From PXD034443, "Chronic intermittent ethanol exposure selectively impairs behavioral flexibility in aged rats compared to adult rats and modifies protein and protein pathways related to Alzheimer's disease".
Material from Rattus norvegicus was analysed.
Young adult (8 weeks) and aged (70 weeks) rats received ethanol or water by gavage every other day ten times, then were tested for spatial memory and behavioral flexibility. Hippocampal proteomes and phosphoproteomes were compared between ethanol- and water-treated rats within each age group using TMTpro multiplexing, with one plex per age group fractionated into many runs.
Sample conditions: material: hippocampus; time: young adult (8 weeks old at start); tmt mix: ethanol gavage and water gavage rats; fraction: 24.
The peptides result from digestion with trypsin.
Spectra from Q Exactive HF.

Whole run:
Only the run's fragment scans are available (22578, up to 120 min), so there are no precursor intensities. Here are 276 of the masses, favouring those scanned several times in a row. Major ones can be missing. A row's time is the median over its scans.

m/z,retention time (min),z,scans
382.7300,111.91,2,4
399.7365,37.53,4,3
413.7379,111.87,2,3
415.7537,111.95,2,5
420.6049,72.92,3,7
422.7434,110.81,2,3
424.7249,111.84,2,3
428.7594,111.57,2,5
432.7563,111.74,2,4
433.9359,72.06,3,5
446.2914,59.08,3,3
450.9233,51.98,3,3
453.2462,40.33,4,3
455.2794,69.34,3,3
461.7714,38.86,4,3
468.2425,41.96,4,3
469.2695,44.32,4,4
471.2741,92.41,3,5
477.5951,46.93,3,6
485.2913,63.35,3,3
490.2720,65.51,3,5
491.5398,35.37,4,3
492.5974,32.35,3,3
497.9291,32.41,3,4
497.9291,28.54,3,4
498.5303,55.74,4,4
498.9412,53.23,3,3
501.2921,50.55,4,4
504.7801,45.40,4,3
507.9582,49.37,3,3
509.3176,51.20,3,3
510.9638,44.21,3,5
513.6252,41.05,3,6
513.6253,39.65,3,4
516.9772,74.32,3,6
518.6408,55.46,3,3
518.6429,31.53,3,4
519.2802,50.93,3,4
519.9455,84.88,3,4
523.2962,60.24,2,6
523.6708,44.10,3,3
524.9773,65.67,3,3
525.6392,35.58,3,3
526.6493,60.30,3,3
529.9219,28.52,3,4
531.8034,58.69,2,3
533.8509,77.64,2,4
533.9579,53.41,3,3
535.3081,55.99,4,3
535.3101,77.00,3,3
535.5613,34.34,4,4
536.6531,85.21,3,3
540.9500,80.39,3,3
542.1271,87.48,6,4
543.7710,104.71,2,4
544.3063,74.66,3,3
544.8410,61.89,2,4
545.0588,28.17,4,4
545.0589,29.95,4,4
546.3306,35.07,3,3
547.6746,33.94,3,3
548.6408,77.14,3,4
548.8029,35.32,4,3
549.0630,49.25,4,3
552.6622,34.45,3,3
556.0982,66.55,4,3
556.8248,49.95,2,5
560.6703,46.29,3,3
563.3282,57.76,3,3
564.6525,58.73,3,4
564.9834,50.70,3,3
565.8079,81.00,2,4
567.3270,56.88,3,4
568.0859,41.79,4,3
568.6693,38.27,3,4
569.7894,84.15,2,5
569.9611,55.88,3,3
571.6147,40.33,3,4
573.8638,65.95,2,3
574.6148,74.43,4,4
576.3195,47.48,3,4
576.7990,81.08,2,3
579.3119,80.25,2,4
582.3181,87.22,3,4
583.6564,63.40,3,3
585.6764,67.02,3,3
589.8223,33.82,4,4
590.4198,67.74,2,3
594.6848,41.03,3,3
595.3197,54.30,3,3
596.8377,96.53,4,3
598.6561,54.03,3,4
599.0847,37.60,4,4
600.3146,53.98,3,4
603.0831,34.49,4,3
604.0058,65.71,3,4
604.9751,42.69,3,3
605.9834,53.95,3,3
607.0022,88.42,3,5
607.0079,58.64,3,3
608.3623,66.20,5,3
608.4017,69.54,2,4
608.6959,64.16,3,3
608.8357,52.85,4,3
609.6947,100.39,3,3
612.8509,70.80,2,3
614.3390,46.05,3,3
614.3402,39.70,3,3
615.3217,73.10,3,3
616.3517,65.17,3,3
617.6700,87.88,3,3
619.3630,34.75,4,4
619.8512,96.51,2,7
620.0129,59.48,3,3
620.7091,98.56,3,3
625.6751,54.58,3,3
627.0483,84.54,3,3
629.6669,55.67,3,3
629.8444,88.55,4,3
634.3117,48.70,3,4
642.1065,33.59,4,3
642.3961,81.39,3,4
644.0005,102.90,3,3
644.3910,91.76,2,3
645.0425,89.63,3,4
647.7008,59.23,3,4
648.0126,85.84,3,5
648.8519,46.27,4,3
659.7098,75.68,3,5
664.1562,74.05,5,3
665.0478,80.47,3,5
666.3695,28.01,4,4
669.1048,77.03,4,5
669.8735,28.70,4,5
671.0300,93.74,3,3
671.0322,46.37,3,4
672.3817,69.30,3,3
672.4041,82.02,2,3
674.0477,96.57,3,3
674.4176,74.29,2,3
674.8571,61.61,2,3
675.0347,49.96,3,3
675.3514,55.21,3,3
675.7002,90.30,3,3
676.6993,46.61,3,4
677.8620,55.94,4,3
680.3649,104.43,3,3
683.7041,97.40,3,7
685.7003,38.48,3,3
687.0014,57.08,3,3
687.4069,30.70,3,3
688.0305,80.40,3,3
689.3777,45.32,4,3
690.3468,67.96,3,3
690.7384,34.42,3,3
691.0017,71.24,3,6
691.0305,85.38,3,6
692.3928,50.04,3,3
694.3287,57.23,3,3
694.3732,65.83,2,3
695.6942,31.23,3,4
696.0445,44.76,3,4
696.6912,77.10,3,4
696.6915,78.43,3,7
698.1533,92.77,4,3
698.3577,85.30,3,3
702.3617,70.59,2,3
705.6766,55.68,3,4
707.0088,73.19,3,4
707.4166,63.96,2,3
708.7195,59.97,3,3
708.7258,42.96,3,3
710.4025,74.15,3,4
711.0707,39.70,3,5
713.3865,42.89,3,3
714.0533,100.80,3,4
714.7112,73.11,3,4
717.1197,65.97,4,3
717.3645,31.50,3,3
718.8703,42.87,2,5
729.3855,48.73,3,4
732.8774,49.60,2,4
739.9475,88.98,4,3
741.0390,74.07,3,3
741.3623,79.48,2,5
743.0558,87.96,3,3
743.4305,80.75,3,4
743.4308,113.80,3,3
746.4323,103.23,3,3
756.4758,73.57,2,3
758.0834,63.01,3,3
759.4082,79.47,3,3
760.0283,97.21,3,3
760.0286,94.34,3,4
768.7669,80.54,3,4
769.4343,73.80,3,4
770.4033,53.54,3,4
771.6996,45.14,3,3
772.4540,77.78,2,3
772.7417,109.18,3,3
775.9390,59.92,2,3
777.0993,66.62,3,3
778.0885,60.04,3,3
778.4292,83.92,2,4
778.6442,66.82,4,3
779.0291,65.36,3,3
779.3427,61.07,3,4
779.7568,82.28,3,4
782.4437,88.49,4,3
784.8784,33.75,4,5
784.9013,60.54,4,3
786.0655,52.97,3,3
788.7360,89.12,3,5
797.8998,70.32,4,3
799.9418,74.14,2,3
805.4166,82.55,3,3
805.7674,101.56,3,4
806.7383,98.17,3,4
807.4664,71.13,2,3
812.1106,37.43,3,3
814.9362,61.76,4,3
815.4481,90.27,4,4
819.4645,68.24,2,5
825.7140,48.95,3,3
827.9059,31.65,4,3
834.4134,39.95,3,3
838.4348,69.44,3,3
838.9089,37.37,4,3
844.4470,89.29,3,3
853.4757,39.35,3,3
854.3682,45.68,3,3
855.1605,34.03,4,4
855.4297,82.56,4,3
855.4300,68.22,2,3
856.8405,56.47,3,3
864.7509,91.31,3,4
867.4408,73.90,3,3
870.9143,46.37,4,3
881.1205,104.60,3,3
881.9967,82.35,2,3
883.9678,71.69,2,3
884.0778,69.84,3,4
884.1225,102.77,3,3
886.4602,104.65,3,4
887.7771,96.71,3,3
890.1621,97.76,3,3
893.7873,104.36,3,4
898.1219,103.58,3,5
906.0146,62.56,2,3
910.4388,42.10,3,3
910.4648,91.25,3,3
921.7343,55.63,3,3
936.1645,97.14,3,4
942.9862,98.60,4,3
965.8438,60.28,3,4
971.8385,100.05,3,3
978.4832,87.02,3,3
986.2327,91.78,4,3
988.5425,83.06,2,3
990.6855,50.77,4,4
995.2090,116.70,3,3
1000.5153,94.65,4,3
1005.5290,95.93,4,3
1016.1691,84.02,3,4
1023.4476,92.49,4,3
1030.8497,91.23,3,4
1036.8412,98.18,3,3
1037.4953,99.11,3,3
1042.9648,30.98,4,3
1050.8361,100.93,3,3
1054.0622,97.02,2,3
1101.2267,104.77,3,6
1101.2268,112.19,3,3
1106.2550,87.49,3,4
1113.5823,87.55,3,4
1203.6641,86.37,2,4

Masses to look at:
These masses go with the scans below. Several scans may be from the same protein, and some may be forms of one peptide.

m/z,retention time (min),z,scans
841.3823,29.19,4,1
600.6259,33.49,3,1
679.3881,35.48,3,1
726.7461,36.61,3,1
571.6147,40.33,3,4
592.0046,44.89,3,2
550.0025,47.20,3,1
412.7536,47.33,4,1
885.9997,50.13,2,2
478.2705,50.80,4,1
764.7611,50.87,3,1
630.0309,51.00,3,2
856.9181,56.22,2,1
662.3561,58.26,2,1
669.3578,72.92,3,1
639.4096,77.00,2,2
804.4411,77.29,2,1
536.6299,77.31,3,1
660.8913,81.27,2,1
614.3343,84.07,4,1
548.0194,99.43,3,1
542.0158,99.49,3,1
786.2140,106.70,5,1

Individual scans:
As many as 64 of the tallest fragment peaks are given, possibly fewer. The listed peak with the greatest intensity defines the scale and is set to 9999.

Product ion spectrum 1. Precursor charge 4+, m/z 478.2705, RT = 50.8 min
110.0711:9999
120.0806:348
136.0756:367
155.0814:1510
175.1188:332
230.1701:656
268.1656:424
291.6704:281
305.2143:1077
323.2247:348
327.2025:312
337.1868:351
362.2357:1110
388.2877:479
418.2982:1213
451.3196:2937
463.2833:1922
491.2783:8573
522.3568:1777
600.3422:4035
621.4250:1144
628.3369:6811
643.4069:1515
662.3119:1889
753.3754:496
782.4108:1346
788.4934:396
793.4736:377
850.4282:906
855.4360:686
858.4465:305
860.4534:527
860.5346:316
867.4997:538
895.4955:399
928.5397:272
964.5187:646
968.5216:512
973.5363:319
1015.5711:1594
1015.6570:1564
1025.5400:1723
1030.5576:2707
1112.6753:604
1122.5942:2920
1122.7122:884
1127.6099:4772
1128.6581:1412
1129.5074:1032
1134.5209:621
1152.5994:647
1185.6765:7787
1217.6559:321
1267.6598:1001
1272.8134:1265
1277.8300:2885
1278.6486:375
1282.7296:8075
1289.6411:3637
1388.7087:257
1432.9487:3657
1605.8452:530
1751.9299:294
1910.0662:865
Proposed sequence: [+304.2071]-GEHPGLSIGDVAK[+304.2071] plus a sodium ion in place of a proton (+21.982 Da), site not determined
Confidence in the match: 0.90
Annotation:
110.0711	immonium H
155.0814	int. PG
268.1656	int. PGL
305.2143	tag ion
362.2357	b(1)
451.3196	y(1)
463.2833	a(2)
491.2783	b(2)
522.3568	y(2)
600.3422	a(3)
621.4250	y(3)
628.3369	b(3)
782.4108	b(5)
867.4997	a(6)
895.4955	b(6)
928.5397	y(6)
964.5187	b(7)-H2O
1015.5711	y(7)
1128.6581	y(8)
1185.6765	y(9)
1282.7296	y(10)
1289.6411	b(10)
1388.7087	b(11)
1910.0662	precursor

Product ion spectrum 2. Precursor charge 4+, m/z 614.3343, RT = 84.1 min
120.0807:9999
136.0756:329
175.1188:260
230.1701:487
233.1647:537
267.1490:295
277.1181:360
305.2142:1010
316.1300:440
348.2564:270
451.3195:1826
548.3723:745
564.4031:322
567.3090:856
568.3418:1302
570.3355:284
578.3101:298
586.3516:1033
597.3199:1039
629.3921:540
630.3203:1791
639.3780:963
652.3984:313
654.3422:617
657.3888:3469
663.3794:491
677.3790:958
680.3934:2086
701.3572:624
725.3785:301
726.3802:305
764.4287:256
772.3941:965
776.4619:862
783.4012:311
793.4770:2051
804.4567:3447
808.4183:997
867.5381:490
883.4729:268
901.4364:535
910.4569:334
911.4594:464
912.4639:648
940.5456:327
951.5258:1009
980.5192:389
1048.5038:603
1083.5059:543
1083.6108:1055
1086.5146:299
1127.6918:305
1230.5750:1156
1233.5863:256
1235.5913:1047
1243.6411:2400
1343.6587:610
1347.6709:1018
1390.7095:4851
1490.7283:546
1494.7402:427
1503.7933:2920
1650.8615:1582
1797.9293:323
Proposed sequence: [+304.2071]-PPSAFFLFC[+57.0215]SEYRPK[+304.2071]
Confidence in the match: 0.99
Annotation:
120.0807	immonium F
136.0756	immonium Y
305.2142	tag ion
451.3195	y(1)
548.3723	y(2)
568.3418	b(3)-H2O
586.3516	b(3)
629.3921	a(4)
639.3780	b(4)-H2O
657.3888	b(4)
776.4619	a(5)
804.4567	b(5)
867.5381	y(4)
951.5258	b(6)
1083.6108	y(6)
1243.6411	y(7)
1390.7095	y(8)
1503.7933	y(9)
1650.8615	y(10)
1797.9293	y(11)

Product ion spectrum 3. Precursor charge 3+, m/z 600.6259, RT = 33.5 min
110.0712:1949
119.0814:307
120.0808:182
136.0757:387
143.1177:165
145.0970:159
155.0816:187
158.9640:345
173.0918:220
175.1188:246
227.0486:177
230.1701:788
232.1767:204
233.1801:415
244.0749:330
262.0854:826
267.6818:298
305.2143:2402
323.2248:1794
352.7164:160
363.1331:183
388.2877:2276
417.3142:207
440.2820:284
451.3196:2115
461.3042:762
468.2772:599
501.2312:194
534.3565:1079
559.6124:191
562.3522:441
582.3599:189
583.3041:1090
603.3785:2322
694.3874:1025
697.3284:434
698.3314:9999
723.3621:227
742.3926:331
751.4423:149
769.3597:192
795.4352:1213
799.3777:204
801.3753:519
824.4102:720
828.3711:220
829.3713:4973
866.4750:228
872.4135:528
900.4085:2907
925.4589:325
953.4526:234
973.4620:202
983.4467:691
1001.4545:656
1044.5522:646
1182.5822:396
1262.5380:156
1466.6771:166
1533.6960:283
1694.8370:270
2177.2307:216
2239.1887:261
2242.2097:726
Proposed sequence: [+304.2071]-YDDMAAC[+57.0215]MK[+304.2071]S
Confidence in the match: 0.99
Annotation:
136.0757	immonium Y
305.2143	tag ion
440.2820	a(1)
468.2772	b(1)
583.3041	b(2)
698.3314	b(3)
801.3753	a(4)
829.3713	b(4)
872.4135	a(5)
900.4085	b(5)

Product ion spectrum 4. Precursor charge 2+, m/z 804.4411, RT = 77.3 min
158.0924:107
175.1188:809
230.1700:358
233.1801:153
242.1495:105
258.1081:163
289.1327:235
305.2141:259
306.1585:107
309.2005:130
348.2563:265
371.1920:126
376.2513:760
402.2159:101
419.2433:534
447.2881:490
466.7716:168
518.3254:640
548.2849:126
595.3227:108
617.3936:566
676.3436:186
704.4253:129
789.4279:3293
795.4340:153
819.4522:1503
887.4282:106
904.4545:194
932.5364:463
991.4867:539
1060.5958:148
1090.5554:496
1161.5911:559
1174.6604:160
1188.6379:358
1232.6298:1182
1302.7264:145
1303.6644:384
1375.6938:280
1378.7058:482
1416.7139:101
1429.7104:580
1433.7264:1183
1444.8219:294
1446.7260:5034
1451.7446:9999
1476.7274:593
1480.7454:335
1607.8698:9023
Proposed sequence: [+304.2071]-AAAVSDIQELMR
Confidence in the match: 0.99
Annotation:
158.0924	y(1)-NH3
175.1188	y(1)
242.1495	int. AAV
289.1327	y(2)-NH3
305.2141	tag ion
306.1585	y(2)
348.2563	a(1)
371.1920	int. IQE
376.2513	b(1)
402.2159	y(3)-NH3
419.2433	y(3)
447.2881	b(2)
518.3254	b(3)
548.2849	y(4)
617.3936	b(4)
676.3436	y(5)
704.4253	b(5)
789.4279	y(6)
795.4340	precursor-H2O^2
819.4522	b(6)
887.4282	y(7)-NH3
904.4545	y(7)
932.5364	b(7)
991.4867	y(8)
1060.5958	b(8)
1090.5554	y(9)
1161.5911	y(10)
1232.6298	y(11)
1302.7264	b(10)
1607.8698	precursor

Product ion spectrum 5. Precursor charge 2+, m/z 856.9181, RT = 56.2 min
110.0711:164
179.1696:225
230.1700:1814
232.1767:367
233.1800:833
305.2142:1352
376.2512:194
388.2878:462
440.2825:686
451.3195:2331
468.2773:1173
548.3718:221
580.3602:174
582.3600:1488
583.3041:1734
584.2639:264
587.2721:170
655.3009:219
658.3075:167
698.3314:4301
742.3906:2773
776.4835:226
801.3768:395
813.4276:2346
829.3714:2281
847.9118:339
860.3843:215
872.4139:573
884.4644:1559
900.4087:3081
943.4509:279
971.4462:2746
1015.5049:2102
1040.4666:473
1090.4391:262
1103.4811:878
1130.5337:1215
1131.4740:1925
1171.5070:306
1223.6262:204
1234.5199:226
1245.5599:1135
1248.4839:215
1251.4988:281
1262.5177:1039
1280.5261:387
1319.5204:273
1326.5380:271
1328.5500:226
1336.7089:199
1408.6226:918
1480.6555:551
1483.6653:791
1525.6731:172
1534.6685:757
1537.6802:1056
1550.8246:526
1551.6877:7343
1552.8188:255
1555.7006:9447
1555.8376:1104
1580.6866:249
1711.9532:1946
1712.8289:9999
Relative to scan 3, the neutral mass is about 87.03 Da lighter. Recurring here: that scan's b(1), b(2), b(3), b(4) and b(5).
Proposed sequence: [+304.2071]-YDDMAAC[+57.0215]MK[+304.2071]
Confidence in the match: 0.99
Annotation:
305.2142	tag ion
440.2825	a(1)
451.3195	y(1)
468.2773	b(1)
582.3600	y(2)
583.3041	b(2)
698.3314	b(3)
742.3906	y(3)
801.3768	a(4)
813.4276	y(4)
829.3714	b(4)
847.9118	precursor-H2O^2
872.4139	a(5)
884.4644	y(5)
900.4087	b(5)
943.4509	a(6)
971.4462	b(6)
1015.5049	y(6)
1103.4811	a(7)
1130.5337	y(7)
1131.4740	b(7)
1234.5199	a(8)
1245.5599	y(8)
1262.5177	b(8)
1712.8289	precursor

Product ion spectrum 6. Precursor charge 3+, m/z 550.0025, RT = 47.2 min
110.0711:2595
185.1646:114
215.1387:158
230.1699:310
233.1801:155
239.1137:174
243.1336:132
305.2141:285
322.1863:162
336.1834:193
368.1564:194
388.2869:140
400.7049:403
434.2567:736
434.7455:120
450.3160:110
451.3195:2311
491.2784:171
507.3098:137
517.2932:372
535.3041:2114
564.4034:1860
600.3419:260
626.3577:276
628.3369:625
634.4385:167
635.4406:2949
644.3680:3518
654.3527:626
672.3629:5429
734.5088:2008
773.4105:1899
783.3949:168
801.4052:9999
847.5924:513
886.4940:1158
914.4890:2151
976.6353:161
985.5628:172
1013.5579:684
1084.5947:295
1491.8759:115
Proposed sequence: [+304.2071]-ETHEIVALK[+304.2071]
Confidence in the match: 0.50
Other contenders: [+304.2071]-ETHEIVAIK[+304.2071] (prob. 0.50)
Annotation under the best match:
110.0711	immonium H
215.1387	int. EI-CO
239.1137	int. TH
243.1336	int. EI
305.2141	tag ion
368.1564	int. THE
434.2567	b(1)
451.3195	y(1)
507.3098	a(2)
517.2932	b(2)-H2O
535.3041	b(2)
564.4034	y(2)
635.4406	y(3)
644.3680	a(3)
654.3527	b(3)-H2O
672.3629	b(3)
734.5088	y(4)
773.4105	a(4)
783.3949	b(4)-H2O
801.4052	b(4)
847.5924	y(5)
886.4940	a(5)
914.4890	b(5)
976.6353	y(6)
985.5628	a(6)
1013.5579	b(6)
1084.5947	b(7)

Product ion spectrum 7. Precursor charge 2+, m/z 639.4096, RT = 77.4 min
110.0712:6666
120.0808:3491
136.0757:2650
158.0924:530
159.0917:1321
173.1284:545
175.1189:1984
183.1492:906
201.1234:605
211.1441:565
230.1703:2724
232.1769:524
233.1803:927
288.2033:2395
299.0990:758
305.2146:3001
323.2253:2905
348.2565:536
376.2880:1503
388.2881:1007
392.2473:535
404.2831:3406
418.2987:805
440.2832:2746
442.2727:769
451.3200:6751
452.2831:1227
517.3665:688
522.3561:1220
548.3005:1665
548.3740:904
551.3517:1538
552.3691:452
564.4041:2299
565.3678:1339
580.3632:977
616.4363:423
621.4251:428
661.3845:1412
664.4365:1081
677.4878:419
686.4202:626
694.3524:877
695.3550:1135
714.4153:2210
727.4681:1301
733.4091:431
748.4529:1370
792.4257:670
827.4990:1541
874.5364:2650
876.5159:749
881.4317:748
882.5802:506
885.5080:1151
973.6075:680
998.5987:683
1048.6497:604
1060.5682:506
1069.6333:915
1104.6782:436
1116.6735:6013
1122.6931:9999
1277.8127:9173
Proposed sequence: no peptide assigned

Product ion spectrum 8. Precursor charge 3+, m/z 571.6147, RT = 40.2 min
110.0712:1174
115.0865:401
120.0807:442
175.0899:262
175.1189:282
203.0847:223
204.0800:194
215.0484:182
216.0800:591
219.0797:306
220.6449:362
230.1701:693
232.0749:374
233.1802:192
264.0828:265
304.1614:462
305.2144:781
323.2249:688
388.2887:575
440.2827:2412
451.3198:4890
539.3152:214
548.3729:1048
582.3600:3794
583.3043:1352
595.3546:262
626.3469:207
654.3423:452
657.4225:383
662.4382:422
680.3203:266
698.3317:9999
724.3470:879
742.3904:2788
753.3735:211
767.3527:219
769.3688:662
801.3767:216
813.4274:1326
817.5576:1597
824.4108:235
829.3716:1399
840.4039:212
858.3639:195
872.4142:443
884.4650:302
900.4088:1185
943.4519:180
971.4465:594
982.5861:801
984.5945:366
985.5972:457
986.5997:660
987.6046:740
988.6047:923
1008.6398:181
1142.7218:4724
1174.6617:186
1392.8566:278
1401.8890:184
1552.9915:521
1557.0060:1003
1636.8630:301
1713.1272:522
Same neutral mass as scan 5, at another charge, but 16 min earlier. Recurring here: that scan's b(4), b(5), b(6), y(1), y(2), y(3), y(4) and y(5).
Proposed sequence: [+304.2071]-YDDMAAC[+57.0215]MK[+304.2071]
Confidence in the match: 0.99
Annotation:
175.0899	int. MA-CO
203.0847	int. MA
204.0800	int. AC[+57.0215]-CO
232.0749	int. AC[+57.0215]
305.2144	tag ion
440.2827	a(1)
451.3198	y(1)
582.3600	y(2)
583.3043	b(2)
680.3203	b(3)-H2O
698.3317	b(3)
742.3904	y(3)
801.3767	a(4)
813.4274	y(4)
829.3716	b(4)
872.4142	a(5)
884.4650	y(5)
900.4088	b(5)
943.4519	a(6)
971.4465	b(6)

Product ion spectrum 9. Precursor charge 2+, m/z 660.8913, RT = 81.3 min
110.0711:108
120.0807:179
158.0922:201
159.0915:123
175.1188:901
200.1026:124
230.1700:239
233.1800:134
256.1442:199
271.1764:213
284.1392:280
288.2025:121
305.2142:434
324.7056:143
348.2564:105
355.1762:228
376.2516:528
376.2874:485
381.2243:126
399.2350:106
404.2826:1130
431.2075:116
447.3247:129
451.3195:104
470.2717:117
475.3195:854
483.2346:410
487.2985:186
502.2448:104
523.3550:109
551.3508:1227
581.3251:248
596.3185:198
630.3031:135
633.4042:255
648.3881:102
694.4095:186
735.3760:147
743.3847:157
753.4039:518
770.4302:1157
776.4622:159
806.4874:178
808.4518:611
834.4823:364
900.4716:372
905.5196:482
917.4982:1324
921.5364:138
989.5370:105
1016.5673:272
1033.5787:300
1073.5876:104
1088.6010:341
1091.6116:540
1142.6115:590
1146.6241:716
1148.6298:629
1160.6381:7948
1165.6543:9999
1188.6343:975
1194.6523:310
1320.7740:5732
Proposed sequence: [+304.2071]-VFPWAQIR
Confidence in the match: 0.99
Annotation:
120.0807	immonium F
158.0922	y(1)-NH3
159.0915	immonium W
175.1188	y(1)
271.1764	y(2)-NH3
288.2025	y(2)
305.2142	tag ion
355.1762	int. PWA
376.2874	a(1)
399.2350	y(3)-NH3
404.2826	b(1)
431.2075	int. FPW
470.2717	y(4)-NH3
483.2346	int. PWAQ
487.2985	y(4)
502.2448	int. FPWA
523.3550	a(2)
551.3508	b(2)
596.3185	int. PWAQI
753.4039	y(6)-NH3
770.4302	y(6)
806.4874	a(4)
834.4823	b(4)
900.4716	y(7)-NH3
905.5196	b(5)
917.4982	y(7)
1033.5787	b(6)
1320.7740	precursor

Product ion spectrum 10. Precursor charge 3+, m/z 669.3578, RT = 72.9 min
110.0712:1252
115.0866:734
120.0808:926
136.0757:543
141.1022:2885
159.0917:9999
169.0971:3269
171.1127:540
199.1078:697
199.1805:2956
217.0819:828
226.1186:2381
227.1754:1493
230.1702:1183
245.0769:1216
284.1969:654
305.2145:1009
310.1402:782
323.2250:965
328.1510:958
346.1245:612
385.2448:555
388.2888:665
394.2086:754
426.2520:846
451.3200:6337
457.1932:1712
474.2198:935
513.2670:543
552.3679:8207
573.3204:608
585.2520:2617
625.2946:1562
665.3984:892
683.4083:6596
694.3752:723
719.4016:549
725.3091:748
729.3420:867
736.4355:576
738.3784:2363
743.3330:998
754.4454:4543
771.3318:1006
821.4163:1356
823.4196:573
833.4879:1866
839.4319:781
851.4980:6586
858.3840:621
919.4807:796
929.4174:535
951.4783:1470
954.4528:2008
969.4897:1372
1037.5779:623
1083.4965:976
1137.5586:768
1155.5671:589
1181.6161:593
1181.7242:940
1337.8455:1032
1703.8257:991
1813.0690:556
Proposed sequence: LLGTPTEEQWPAMTK[+304.2071]
Confidence in the match: 0.99
Annotation:
141.1022	int. PA-CO
159.0917	immonium W
169.0971	int. PA
171.1127	int. LG
199.1078	int. TP
199.1805	a(2)
227.1754	b(2)
284.1969	b(3)
305.2145	tag ion
310.1402	int. PTE-H2O
328.1510	int. PTE
385.2448	b(4)
426.2520	y(5)^2
451.3200	y(1)
457.1932	int. PTEE
552.3679	y(2)
585.2520	int. PTEEQ
665.3984	y(3)-H2O
683.4083	y(3)
694.3752	b(7)-H2O
736.4355	y(4)-H2O
754.4454	y(4)
771.3318	int. PTEEQW
823.4196	b(8)-H2O
833.4879	y(5)-H2O
851.4980	y(5)
951.4783	b(9)-H2O
969.4897	b(9)
1037.5779	y(6)
1137.5586	b(10)-H2O
1155.5671	b(10)

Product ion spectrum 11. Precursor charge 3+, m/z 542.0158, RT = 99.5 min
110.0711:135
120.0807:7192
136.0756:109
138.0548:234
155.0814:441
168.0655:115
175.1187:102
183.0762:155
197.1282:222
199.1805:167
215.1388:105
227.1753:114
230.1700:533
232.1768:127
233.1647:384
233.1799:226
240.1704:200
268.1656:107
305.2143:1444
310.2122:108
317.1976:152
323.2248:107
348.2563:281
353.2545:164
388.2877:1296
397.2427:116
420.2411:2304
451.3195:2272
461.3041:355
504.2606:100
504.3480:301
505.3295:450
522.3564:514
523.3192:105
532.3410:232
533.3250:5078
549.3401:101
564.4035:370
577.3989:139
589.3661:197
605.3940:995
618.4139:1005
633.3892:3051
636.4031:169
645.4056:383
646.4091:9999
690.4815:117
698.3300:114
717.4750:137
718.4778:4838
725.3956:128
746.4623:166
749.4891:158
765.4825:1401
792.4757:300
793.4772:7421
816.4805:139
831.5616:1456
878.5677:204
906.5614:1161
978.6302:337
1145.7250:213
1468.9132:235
Proposed sequence: [+304.2071]-DLLFILT[-18.0106]AK[+304.2071]
Confidence in the match: 0.90
Annotation:
120.0807	immonium F
155.0814	int. T[-18.0106]A
197.1282	int. LT[-18.0106]
199.1805	int. LL-CO
227.1753	int. LL
268.1656	int. LT[-18.0106]A
305.2143	tag ion
310.2122	int. ILT[-18.0106]
420.2411	b(1)
451.3195	y(1)
504.3480	y(2)-H2O
505.3295	a(2)
522.3564	y(2)
533.3250	b(2)
605.3940	y(3)
618.4139	a(3)
646.4091	b(3)
718.4778	y(4)
765.4825	a(4)
793.4772	b(4)
831.5616	y(5)
878.5677	a(5)
906.5614	b(5)
978.6302	y(6)

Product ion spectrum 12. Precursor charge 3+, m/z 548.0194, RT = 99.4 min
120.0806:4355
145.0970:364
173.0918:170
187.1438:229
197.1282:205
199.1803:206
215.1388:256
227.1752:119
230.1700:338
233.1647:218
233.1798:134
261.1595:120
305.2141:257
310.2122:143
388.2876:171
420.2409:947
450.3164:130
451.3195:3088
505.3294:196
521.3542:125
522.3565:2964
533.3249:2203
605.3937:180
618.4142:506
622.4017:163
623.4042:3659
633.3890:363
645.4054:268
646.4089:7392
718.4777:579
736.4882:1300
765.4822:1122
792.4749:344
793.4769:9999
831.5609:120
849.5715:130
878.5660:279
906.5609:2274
Compared with scan 11, the neutral mass is about 18.01 Da heavier. Recurring here: that scan's b(1), b(2), b(3), b(4), b(5), y(1) and y(2). Moved by the same mass: that scan's y(3) to 623.4042, y(4) to 736.4882, y(5) to 849.5715.
Proposed sequence: [+304.2071]-DLLFILTAK[+304.2071]
Confidence in the match: 0.99
Annotation:
120.0806	immonium F
145.0970	int. TA-CO
173.0918	int. TA
187.1438	int. LT-CO
197.1282	int. LT-H2O
199.1803	int. LL-CO
215.1388	int. LT
227.1752	int. LL
233.1647	int. LF-CO
261.1595	int. LF
305.2141	tag ion
420.2409	b(1)
451.3195	y(1)
505.3294	a(2)
522.3565	y(2)
533.3249	b(2)
605.3937	y(3)-H2O
618.4142	a(3)
623.4042	y(3)
646.4089	b(3)
718.4777	y(4)-H2O
736.4882	y(4)
765.4822	a(4)
793.4769	b(4)
831.5609	y(5)-H2O
849.5715	y(5)
878.5660	a(5)
906.5609	b(5)

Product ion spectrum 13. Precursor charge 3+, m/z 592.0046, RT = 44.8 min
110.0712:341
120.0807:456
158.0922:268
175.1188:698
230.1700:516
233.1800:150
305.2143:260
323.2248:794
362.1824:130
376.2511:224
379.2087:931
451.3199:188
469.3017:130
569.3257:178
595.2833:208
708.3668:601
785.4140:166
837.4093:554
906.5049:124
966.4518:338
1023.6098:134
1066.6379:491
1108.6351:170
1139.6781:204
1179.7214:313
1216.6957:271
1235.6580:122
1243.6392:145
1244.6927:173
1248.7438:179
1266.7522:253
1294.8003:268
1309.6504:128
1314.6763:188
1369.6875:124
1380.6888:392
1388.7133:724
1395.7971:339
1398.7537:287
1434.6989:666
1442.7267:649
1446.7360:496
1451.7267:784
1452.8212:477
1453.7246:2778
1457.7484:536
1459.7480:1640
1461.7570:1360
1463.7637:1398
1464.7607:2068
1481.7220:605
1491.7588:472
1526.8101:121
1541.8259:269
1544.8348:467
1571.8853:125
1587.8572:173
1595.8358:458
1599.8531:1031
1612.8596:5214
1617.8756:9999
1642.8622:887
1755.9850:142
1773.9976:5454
Proposed sequence: [+304.2071]-AK[+304.2071]EELSEGFR
Confidence in the match: 0.90
Annotation:
120.0807	immonium F
158.0922	y(1)-NH3
175.1188	y(1)
305.2143	tag ion
362.1824	y(3)-NH3
376.2511	b(1)
379.2087	y(3)
469.3017	b(3)^2
595.2833	y(5)
708.3668	y(6)
837.4093	y(7)
966.4518	y(8)
1066.6379	b(4)
1179.7214	b(5)
1248.7438	b(6)-H2O
1266.7522	b(6)
1395.7971	b(7)
1398.7537	y(9)
1452.8212	b(8)
1773.9976	precursor

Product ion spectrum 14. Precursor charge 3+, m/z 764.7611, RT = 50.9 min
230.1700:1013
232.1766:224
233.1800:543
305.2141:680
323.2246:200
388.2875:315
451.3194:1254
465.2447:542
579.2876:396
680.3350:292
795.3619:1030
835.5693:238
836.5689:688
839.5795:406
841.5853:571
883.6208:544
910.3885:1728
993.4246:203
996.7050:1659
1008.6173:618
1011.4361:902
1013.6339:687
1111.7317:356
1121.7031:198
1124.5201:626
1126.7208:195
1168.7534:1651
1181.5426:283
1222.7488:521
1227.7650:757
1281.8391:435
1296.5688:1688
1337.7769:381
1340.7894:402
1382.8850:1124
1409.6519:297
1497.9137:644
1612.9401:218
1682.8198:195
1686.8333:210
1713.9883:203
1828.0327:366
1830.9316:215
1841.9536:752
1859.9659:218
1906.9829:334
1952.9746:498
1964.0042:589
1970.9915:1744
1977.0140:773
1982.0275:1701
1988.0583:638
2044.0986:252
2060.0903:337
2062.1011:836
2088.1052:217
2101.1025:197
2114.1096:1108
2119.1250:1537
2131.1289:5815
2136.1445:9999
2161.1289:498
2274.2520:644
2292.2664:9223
Proposed sequence: [+304.2071]-C[+57.0215]NTDDTIGDLK[+304.2071]K[+304.2071]
Confidence in the match: 0.99
Annotation:
305.2141	tag ion
451.3194	y(1)
465.2447	b(1)
579.2876	b(2)
680.3350	b(3)
795.3619	b(4)
883.6208	y(2)
910.3885	b(5)
993.4246	b(6)-H2O
996.7050	y(3)
1011.4361	b(6)
1111.7317	y(4)
1124.5201	b(7)
1168.7534	y(5)
1181.5426	b(8)
1281.8391	y(6)
1296.5688	b(9)
1382.8850	y(7)
1409.6519	b(10)
1497.9137	y(8)
1612.9401	y(9)
1713.9883	y(10)
1828.0327	y(11)
1841.9536	b(11)
2292.2664	precursor

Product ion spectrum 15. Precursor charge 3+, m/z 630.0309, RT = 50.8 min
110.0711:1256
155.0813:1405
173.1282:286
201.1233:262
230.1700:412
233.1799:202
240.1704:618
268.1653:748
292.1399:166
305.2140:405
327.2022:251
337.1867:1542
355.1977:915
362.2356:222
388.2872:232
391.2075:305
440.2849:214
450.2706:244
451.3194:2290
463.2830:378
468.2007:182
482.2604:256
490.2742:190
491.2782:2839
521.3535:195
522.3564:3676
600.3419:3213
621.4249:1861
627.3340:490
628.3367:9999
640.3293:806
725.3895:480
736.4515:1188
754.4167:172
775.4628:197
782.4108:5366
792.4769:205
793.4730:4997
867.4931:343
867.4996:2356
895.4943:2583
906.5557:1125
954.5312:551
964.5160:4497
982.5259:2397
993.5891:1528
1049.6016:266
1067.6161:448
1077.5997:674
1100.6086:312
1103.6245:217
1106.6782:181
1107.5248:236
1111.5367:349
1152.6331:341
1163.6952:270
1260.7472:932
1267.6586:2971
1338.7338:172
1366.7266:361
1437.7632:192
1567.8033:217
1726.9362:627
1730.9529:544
Against scan 1, the neutral mass is about 21.98 Da lighter. The peaks in common include scan 1's b(1), b(2), b(3), b(5), b(6), y(1), y(2) and y(3). Moved by the same mass: scan 1's b(10) to 1267.6586, b(11) to 1366.7266, y(6) to 906.5557, y(7) to 993.5891, y(8) to 1106.6782.
Proposed sequence: [+304.2071]-GEHPGLSIGDVAK[+304.2071]
Confidence in the match: 0.99
Annotation:
110.0711	immonium H
155.0813	int. PG
173.1282	int. LS-CO
201.1233	int. LS
268.1653	int. PGL
292.1399	int. HPG
305.2140	tag ion
355.1977	int. PGLS
362.2356	b(1)
451.3194	y(1)
463.2830	a(2)
491.2782	b(2)
522.3564	y(2)
600.3419	a(3)
621.4249	y(3)
628.3367	b(3)
725.3895	b(4)
736.4515	y(4)
754.4167	a(5)
775.4628	y(5)-H2O
782.4108	b(5)
793.4730	y(5)
867.4996	a(6)
895.4943	b(6)
906.5557	y(6)
954.5312	a(7)
964.5160	b(7)-H2O
982.5259	b(7)
993.5891	y(7)
1077.5997	b(8)-H2O
1106.6782	y(8)
1152.6331	b(9)
1163.6952	y(9)
1260.7472	y(10)
1267.6586	b(10)
1338.7338	a(11)
1366.7266	b(11)
1437.7632	b(12)

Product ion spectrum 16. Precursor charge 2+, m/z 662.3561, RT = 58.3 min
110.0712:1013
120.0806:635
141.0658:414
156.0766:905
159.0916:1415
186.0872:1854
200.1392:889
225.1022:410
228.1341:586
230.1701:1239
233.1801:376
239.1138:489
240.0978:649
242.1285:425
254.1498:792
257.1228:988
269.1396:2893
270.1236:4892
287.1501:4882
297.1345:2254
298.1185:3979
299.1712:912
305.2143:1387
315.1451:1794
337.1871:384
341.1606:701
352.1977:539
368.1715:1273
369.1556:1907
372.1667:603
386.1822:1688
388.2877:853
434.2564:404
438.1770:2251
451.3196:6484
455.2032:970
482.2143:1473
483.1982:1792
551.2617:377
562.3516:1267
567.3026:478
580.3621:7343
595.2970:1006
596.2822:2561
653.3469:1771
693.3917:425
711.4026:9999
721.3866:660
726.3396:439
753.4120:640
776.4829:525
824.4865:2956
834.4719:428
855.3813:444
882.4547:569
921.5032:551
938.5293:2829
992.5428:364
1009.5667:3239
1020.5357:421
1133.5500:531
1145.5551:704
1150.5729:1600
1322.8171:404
Proposed sequence: QWANLMEK[+304.2071]
Confidence in the match: 0.99
Annotation:
159.0916	immonium W
186.0872	int. AN
200.1392	int. NL-CO
228.1341	int. NL
287.1501	a(2)
297.1345	b(2)-H2O
298.1185	b(2)-NH3
299.1712	int. ANL
305.2143	tag ion
315.1451	b(2)
368.1715	b(3)-H2O
369.1556	b(3)-NH3
372.1667	int. WAN
386.1822	b(3)
451.3196	y(1)
482.2143	b(4)-H2O
483.1982	b(4)-NH3
562.3516	y(2)-H2O
580.3621	y(2)
595.2970	b(5)-H2O
596.2822	b(5)-NH3
653.3469	precursor-H2O^2
693.3917	y(3)-H2O
711.4026	y(3)
726.3396	b(6)-H2O
824.4865	y(4)
855.3813	b(7)-H2O
921.5032	y(5)-NH3
938.5293	y(5)
992.5428	y(6)-NH3
1009.5667	y(6)

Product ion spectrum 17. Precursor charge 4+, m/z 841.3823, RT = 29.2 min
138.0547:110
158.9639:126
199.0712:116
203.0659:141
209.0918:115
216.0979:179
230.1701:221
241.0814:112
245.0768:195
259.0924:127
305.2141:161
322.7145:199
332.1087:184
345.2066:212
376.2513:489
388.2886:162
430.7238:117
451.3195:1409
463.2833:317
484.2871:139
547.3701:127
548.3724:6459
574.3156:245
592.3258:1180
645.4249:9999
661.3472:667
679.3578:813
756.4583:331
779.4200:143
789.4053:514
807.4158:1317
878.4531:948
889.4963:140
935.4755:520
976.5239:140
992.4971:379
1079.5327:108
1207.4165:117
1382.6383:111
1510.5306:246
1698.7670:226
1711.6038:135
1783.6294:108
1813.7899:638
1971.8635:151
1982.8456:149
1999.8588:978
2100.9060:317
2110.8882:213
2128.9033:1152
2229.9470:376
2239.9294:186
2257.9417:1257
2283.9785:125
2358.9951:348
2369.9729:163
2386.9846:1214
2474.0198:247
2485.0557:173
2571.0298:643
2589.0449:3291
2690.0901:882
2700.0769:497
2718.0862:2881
Proposed sequence: [+304.2071]-ASESQAGGSSSEC[+57.0215]RDGEEEESDEPPK[+304.2071]
Confidence in the match: 0.99
Annotation:
203.0659	int. SD
216.0979	int. SQ
241.0814	int. EE-H2O
245.0768	int. DE
259.0924	int. EE
305.2141	tag ion
332.1087	int. ESD
376.2513	b(1)
451.3195	y(1)
463.2833	b(2)
548.3724	y(2)
574.3156	b(3)-H2O
592.3258	b(3)
645.4249	y(3)
661.3472	b(4)-H2O
679.3578	b(4)
756.4583	y(4)-H2O
779.4200	a(5)
789.4053	b(5)-H2O
807.4158	b(5)
878.4531	b(6)
889.4963	y(5)
935.4755	b(7)
976.5239	y(6)
992.4971	b(8)
1079.5327	b(9)
1382.6383	b(12)
1698.7670	b(14)
1813.7899	b(15)
1971.8635	a(17)
1982.8456	b(17)-NH3
1999.8588	b(17)
2100.9060	a(18)
2110.8882	b(18)-H2O
2128.9033	b(18)
2229.9470	a(19)
2239.9294	b(19)-H2O
2257.9417	b(19)
2283.9785	y(17)
2358.9951	a(20)
2369.9729	b(20)-NH3
2386.9846	b(20)
2474.0198	b(21)
2485.0557	y(20)
2571.0298	b(22)-H2O
2589.0449	b(22)
2690.0901	a(23)
2700.0769	b(23)-H2O
2718.0862	b(23)

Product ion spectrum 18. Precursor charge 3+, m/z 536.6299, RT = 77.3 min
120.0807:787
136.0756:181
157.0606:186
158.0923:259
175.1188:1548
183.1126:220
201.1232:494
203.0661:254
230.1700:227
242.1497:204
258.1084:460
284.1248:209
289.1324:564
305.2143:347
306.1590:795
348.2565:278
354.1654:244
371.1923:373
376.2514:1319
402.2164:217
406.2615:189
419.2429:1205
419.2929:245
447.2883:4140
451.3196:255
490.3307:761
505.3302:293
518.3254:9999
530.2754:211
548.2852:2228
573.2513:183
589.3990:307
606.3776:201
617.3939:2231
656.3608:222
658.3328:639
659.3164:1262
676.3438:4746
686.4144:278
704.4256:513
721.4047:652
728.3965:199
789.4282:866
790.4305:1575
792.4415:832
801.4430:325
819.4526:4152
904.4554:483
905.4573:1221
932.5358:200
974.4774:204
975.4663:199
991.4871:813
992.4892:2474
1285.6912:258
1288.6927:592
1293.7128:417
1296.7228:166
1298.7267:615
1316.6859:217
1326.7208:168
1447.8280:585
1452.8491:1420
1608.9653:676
The same neutral mass as scan 4, in a different charge state and at about the same time. Recurring here: that scan's y(1), y(2), y(3), y(4), y(5), y(6), y(7) and y(8).
Proposed sequence: [+304.2071]-AAAVSDIQELMR
Confidence in the match: 0.99
Annotation:
158.0923	y(1)-NH3
175.1188	y(1)
203.0661	int. SD
242.1497	int. IQ
258.1084	int. QE
289.1324	y(2)-NH3
305.2143	tag ion
306.1590	y(2)
348.2565	a(1)
371.1923	int. IQE
376.2514	b(1)
402.2164	y(3)-NH3
419.2429	y(3)
419.2929	a(2)
447.2883	b(2)
490.3307	a(3)
518.3254	b(3)
530.2754	y(4)-H2O
548.2852	y(4)
589.3990	a(4)
617.3939	b(4)
658.3328	y(5)-H2O
659.3164	y(5)-NH3
676.3438	y(5)
686.4144	b(5)-H2O
704.4256	b(5)
789.4282	y(6)
801.4430	b(6)-H2O
819.4526	b(6)
904.4554	y(7)
932.5358	b(7)
991.4871	y(8)
1285.6912	b(10)-NH3

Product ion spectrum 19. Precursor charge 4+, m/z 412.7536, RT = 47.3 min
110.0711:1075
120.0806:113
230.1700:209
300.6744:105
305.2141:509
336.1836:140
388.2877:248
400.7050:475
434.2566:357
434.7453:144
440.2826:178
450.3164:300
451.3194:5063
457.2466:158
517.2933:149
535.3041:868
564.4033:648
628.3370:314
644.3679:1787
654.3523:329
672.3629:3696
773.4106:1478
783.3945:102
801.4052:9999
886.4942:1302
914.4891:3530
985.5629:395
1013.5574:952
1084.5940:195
Proposed sequence: [+304.2071]-ETHEIVALK[+304.2071]
Confidence in the match: 0.50
Other contenders: [+304.2071]-ETHEIVAIK[+304.2071] (prob. 0.50)
Annotation under the best match:
110.0711	immonium H
305.2141	tag ion
434.2566	b(1)
451.3194	y(1)
517.2933	b(2)-H2O
535.3041	b(2)
564.4033	y(2)
644.3679	a(3)
654.3523	b(3)-H2O
672.3629	b(3)
773.4106	a(4)
783.3945	b(4)-H2O
801.4052	b(4)
886.4942	a(5)
914.4891	b(5)
985.5629	a(6)
1013.5574	b(6)
1084.5940	b(7)

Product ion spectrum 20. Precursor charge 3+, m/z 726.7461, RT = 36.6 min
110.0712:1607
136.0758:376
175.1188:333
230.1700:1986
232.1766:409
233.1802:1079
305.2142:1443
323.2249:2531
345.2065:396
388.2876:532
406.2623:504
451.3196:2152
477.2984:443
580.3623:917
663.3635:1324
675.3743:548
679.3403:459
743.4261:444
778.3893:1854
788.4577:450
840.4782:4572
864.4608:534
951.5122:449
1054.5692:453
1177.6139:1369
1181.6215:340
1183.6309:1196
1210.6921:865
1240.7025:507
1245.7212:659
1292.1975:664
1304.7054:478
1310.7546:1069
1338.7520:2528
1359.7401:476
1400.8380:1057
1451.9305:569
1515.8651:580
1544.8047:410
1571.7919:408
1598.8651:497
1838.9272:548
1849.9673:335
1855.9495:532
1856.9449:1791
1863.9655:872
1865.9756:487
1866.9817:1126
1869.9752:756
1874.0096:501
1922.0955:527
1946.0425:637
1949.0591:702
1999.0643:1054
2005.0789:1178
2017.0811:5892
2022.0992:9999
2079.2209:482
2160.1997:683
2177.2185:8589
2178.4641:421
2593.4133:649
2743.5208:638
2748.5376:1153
Proposed sequence: [+304.2071]-TAADDK[+304.2071]QPYEK[+304.2071]
Confidence in the match: 0.99
Annotation:
136.0758	immonium Y
305.2142	tag ion
406.2623	b(1)
451.3196	y(1)
477.2984	b(2)
580.3623	y(2)
663.3635	b(4)
743.4261	y(3)
778.3893	b(5)
840.4782	y(4)
864.4608	b(10)^2
951.5122	y(5)-NH3
1210.6921	b(6)
1310.7546	a(7)
1338.7520	b(7)
1400.8380	y(6)
1515.8651	y(7)
1598.8651	b(9)

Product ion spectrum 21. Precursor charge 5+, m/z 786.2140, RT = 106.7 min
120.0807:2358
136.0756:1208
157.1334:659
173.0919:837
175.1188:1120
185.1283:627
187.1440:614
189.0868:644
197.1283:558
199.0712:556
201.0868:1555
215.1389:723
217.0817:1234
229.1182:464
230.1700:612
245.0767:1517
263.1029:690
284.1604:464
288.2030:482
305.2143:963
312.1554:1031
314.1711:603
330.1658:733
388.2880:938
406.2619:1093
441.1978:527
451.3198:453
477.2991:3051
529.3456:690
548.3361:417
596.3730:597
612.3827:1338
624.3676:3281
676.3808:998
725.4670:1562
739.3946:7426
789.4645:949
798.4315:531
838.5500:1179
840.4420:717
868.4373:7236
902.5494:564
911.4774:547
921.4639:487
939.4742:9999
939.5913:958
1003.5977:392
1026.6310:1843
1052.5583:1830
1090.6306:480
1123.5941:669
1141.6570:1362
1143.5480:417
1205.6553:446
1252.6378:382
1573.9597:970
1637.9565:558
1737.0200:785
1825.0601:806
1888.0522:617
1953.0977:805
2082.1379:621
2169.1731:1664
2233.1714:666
Proposed sequence: [+304.2071]-TAFDEAIAELDTLSEESYK[+304.2071]DSTLIM[+15.9949]QLLR
Confidence in the match: 0.99
Annotation:
120.0807	immonium F
136.0756	immonium Y
157.1334	int. AI-CO
173.0919	int. EA-CO
175.1188	y(1)
185.1283	int. AI
187.1440	int. TL-CO
189.0868	int. ST
197.1283	int. TL-H2O
199.0712	int. DT-H2O
201.0868	int. EA
215.1389	int. TL
217.0817	int. DT
229.1182	int. LD
245.0767	int. DE
263.1029	int. FD
288.2030	y(2)
305.2143	tag ion
312.1554	int. LDT-H2O
314.1711	int. EAI
330.1658	int. LDT
406.2619	b(1)
477.2991	b(2)
529.3456	y(4)
548.3361	int. K[+304.2071]D
596.3730	a(3)
612.3827	y(5)-CH4SO
624.3676	b(3)
676.3808	y(5)
725.4670	y(6)-CH4SO
739.3946	b(4)
789.4645	y(6)
798.4315	int. SYK[+304.2071]D
838.5500	y(7)-CH4SO
840.4420	a(5)
868.4373	b(5)
902.5494	y(7)
911.4774	a(6)
921.4639	b(6)-H2O
939.4742	b(6)
1003.5977	y(8)
1026.6310	y(9)-CH4SO
1052.5583	b(7)
1090.6306	y(9)
1123.5941	b(8)
1141.6570	y(10)-CH4SO
1205.6553	y(10)
1252.6378	b(9)
1573.9597	y(11)-CH4SO
1637.9565	y(11)
1737.0200	y(12)-CH4SO
1888.0522	y(13)
1953.0977	y(14)-CH4SO
2082.1379	y(15)-CH4SO
2169.1731	y(16)-CH4SO
2233.1714	y(16)

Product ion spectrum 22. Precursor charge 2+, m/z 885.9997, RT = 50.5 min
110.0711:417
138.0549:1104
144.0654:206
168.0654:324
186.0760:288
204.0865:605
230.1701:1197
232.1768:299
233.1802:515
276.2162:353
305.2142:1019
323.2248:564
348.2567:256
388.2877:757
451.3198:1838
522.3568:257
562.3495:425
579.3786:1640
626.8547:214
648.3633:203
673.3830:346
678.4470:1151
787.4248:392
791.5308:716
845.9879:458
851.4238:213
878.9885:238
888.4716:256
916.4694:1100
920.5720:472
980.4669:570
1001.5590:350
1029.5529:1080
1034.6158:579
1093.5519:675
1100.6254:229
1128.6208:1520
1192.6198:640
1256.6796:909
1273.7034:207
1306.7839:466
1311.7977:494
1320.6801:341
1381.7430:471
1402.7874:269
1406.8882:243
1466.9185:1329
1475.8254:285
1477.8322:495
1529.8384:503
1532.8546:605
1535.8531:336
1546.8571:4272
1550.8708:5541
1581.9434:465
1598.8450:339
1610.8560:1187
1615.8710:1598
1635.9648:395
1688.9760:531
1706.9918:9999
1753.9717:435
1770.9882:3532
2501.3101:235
Proposed sequence: [+42.0106]-M[+15.9949]DK[+304.2071]NELVQK[+304.2071]
Confidence in the match: 0.99
Annotation:
305.2142	tag ion
451.3198	y(1)
562.3495	y(2)-NH3
579.3786	y(2)
673.3830	b(3)-CH4SO
678.4470	y(3)
787.4248	b(4)-CH4SO
791.5308	y(4)
851.4238	b(4)
916.4694	b(5)-CH4SO
920.5720	y(5)
980.4669	b(5)
1029.5529	b(6)-CH4SO
1034.6158	y(6)
1093.5519	b(6)
1128.6208	b(7)-CH4SO
1192.6198	b(7)
1256.6796	b(8)-CH4SO
1320.6801	b(8)
1466.9185	y(7)
1581.9434	y(8)
1770.9882	precursor

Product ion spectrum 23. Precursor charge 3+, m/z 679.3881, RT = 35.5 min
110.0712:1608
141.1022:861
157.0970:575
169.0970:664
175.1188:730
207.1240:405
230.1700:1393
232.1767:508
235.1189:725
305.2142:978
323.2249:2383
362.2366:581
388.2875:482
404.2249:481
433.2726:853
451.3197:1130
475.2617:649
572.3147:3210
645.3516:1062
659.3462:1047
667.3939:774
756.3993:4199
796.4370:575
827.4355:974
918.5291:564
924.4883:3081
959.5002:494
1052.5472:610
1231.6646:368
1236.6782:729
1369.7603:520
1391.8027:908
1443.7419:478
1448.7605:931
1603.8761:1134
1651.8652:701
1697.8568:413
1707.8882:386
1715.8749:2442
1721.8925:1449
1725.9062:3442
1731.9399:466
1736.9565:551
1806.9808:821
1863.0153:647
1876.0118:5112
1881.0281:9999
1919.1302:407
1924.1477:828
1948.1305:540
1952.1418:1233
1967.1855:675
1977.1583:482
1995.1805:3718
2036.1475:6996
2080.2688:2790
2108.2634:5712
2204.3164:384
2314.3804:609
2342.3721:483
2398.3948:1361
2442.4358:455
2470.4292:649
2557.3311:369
Proposed sequence: [+304.2071]-GAPDK[+304.2071]YESEK[+304.2071]
Confidence in the match: 0.90
Annotation:
305.2142	tag ion
362.2366	b(1)
433.2726	b(2)
451.3197	y(1)
645.3516	b(4)
667.3939	y(3)
796.4370	y(4)
959.5002	y(5)
1369.7603	b(7)
1391.8027	y(6)
1603.8761	y(8)
2036.1475	precursor

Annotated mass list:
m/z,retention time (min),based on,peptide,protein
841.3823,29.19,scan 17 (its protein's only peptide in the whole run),[+304.2071]-ASESQAGGSSSEC[+57.0215]RDGEEEESDEPPK[+304.2071],Nup50 (rests on one peptide)
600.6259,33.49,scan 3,[+304.2071]-YDDMAAC[+57.0215]MK[+304.2071]S,Ywhaz
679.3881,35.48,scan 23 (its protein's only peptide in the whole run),[+304.2071]-GAPDK[+304.2071]YESEK[+304.2071],Mag (rests on one peptide)
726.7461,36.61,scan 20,[+304.2071]-TAADDK[+304.2071]QPYEK[+304.2071],Hmgb1
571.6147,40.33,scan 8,[+304.2071]-YDDMAAC[+57.0215]MK[+304.2071],Ywhaz
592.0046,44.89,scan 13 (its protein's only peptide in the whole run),[+304.2071]-AK[+304.2071]EELSEGFR,Tmem38a (rests on one peptide)
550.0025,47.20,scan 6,[+304.2071]-ETHEIVALK[+304.2071] (I or L uncertain),Cdk5
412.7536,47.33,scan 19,[+304.2071]-ETHEIVALK[+304.2071] (I or L uncertain),Cdk5
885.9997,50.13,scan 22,[+42.0106]-M[+15.9949]DK[+304.2071]NELVQK[+304.2071],Ywhaz
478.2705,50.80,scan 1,[+304.2071]-GEHPGLSIGDVAK[+304.2071] + a sodium ion in place of a proton (+21.982 Da) (site open),Hmgb1
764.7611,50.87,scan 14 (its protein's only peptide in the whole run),[+304.2071]-C[+57.0215]NTDDTIGDLK[+304.2071]K[+304.2071],Ubl5 (rests on one peptide)
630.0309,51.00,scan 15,[+304.2071]-GEHPGLSIGDVAK[+304.2071],Hmgb1
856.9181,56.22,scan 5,[+304.2071]-YDDMAAC[+57.0215]MK[+304.2071],Ywhaz
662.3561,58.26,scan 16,QWANLMEK[+304.2071],Apoe
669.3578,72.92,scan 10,LLGTPTEEQWPAMTK[+304.2071],Cdk5
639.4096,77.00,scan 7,unassigned,-
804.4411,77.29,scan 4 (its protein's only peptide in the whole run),[+304.2071]-AAAVSDIQELMR,Psmd9 (rests on one peptide)
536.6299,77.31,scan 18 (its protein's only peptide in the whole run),[+304.2071]-AAAVSDIQELMR,Psmd9 (rests on one peptide)
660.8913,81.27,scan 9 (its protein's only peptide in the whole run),[+304.2071]-VFPWAQIR,Lnpep (rests on one peptide)
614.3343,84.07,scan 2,[+304.2071]-PPSAFFLFC[+57.0215]SEYRPK[+304.2071],Hmgb1
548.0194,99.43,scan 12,[+304.2071]-DLLFILTAK[+304.2071],Ddb1
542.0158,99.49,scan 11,[+304.2071]-DLLFILT[-18.0106]AK[+304.2071],Ddb1
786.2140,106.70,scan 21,[+304.2071]-TAFDEAIAELDTLSEESYK[+304.2071]DSTLIM[+15.9949]QLLR,Ywhaz

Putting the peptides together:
- Scans 1, 2, 15 and 20: 3 peptides of High mobility group protein B1 (Hmgb1, P63159). These scans cover residues 98-112, 115-127 and 136-146 of its 215 residues.
- Scans 3, 5, 8, 21 and 22: 4 peptides of 14-3-3 protein zeta/delta (Ywhaz, P63102). These scans cover residues 1-9, 19-28 and 194-222 of its 245 residues.
- Scans 6, 10 and 19: 2 peptides of Cyclin-dependent kinase 5 (Cdk5, Q03114). These scans cover residues 25-33 and 218-232 of its 292 residues.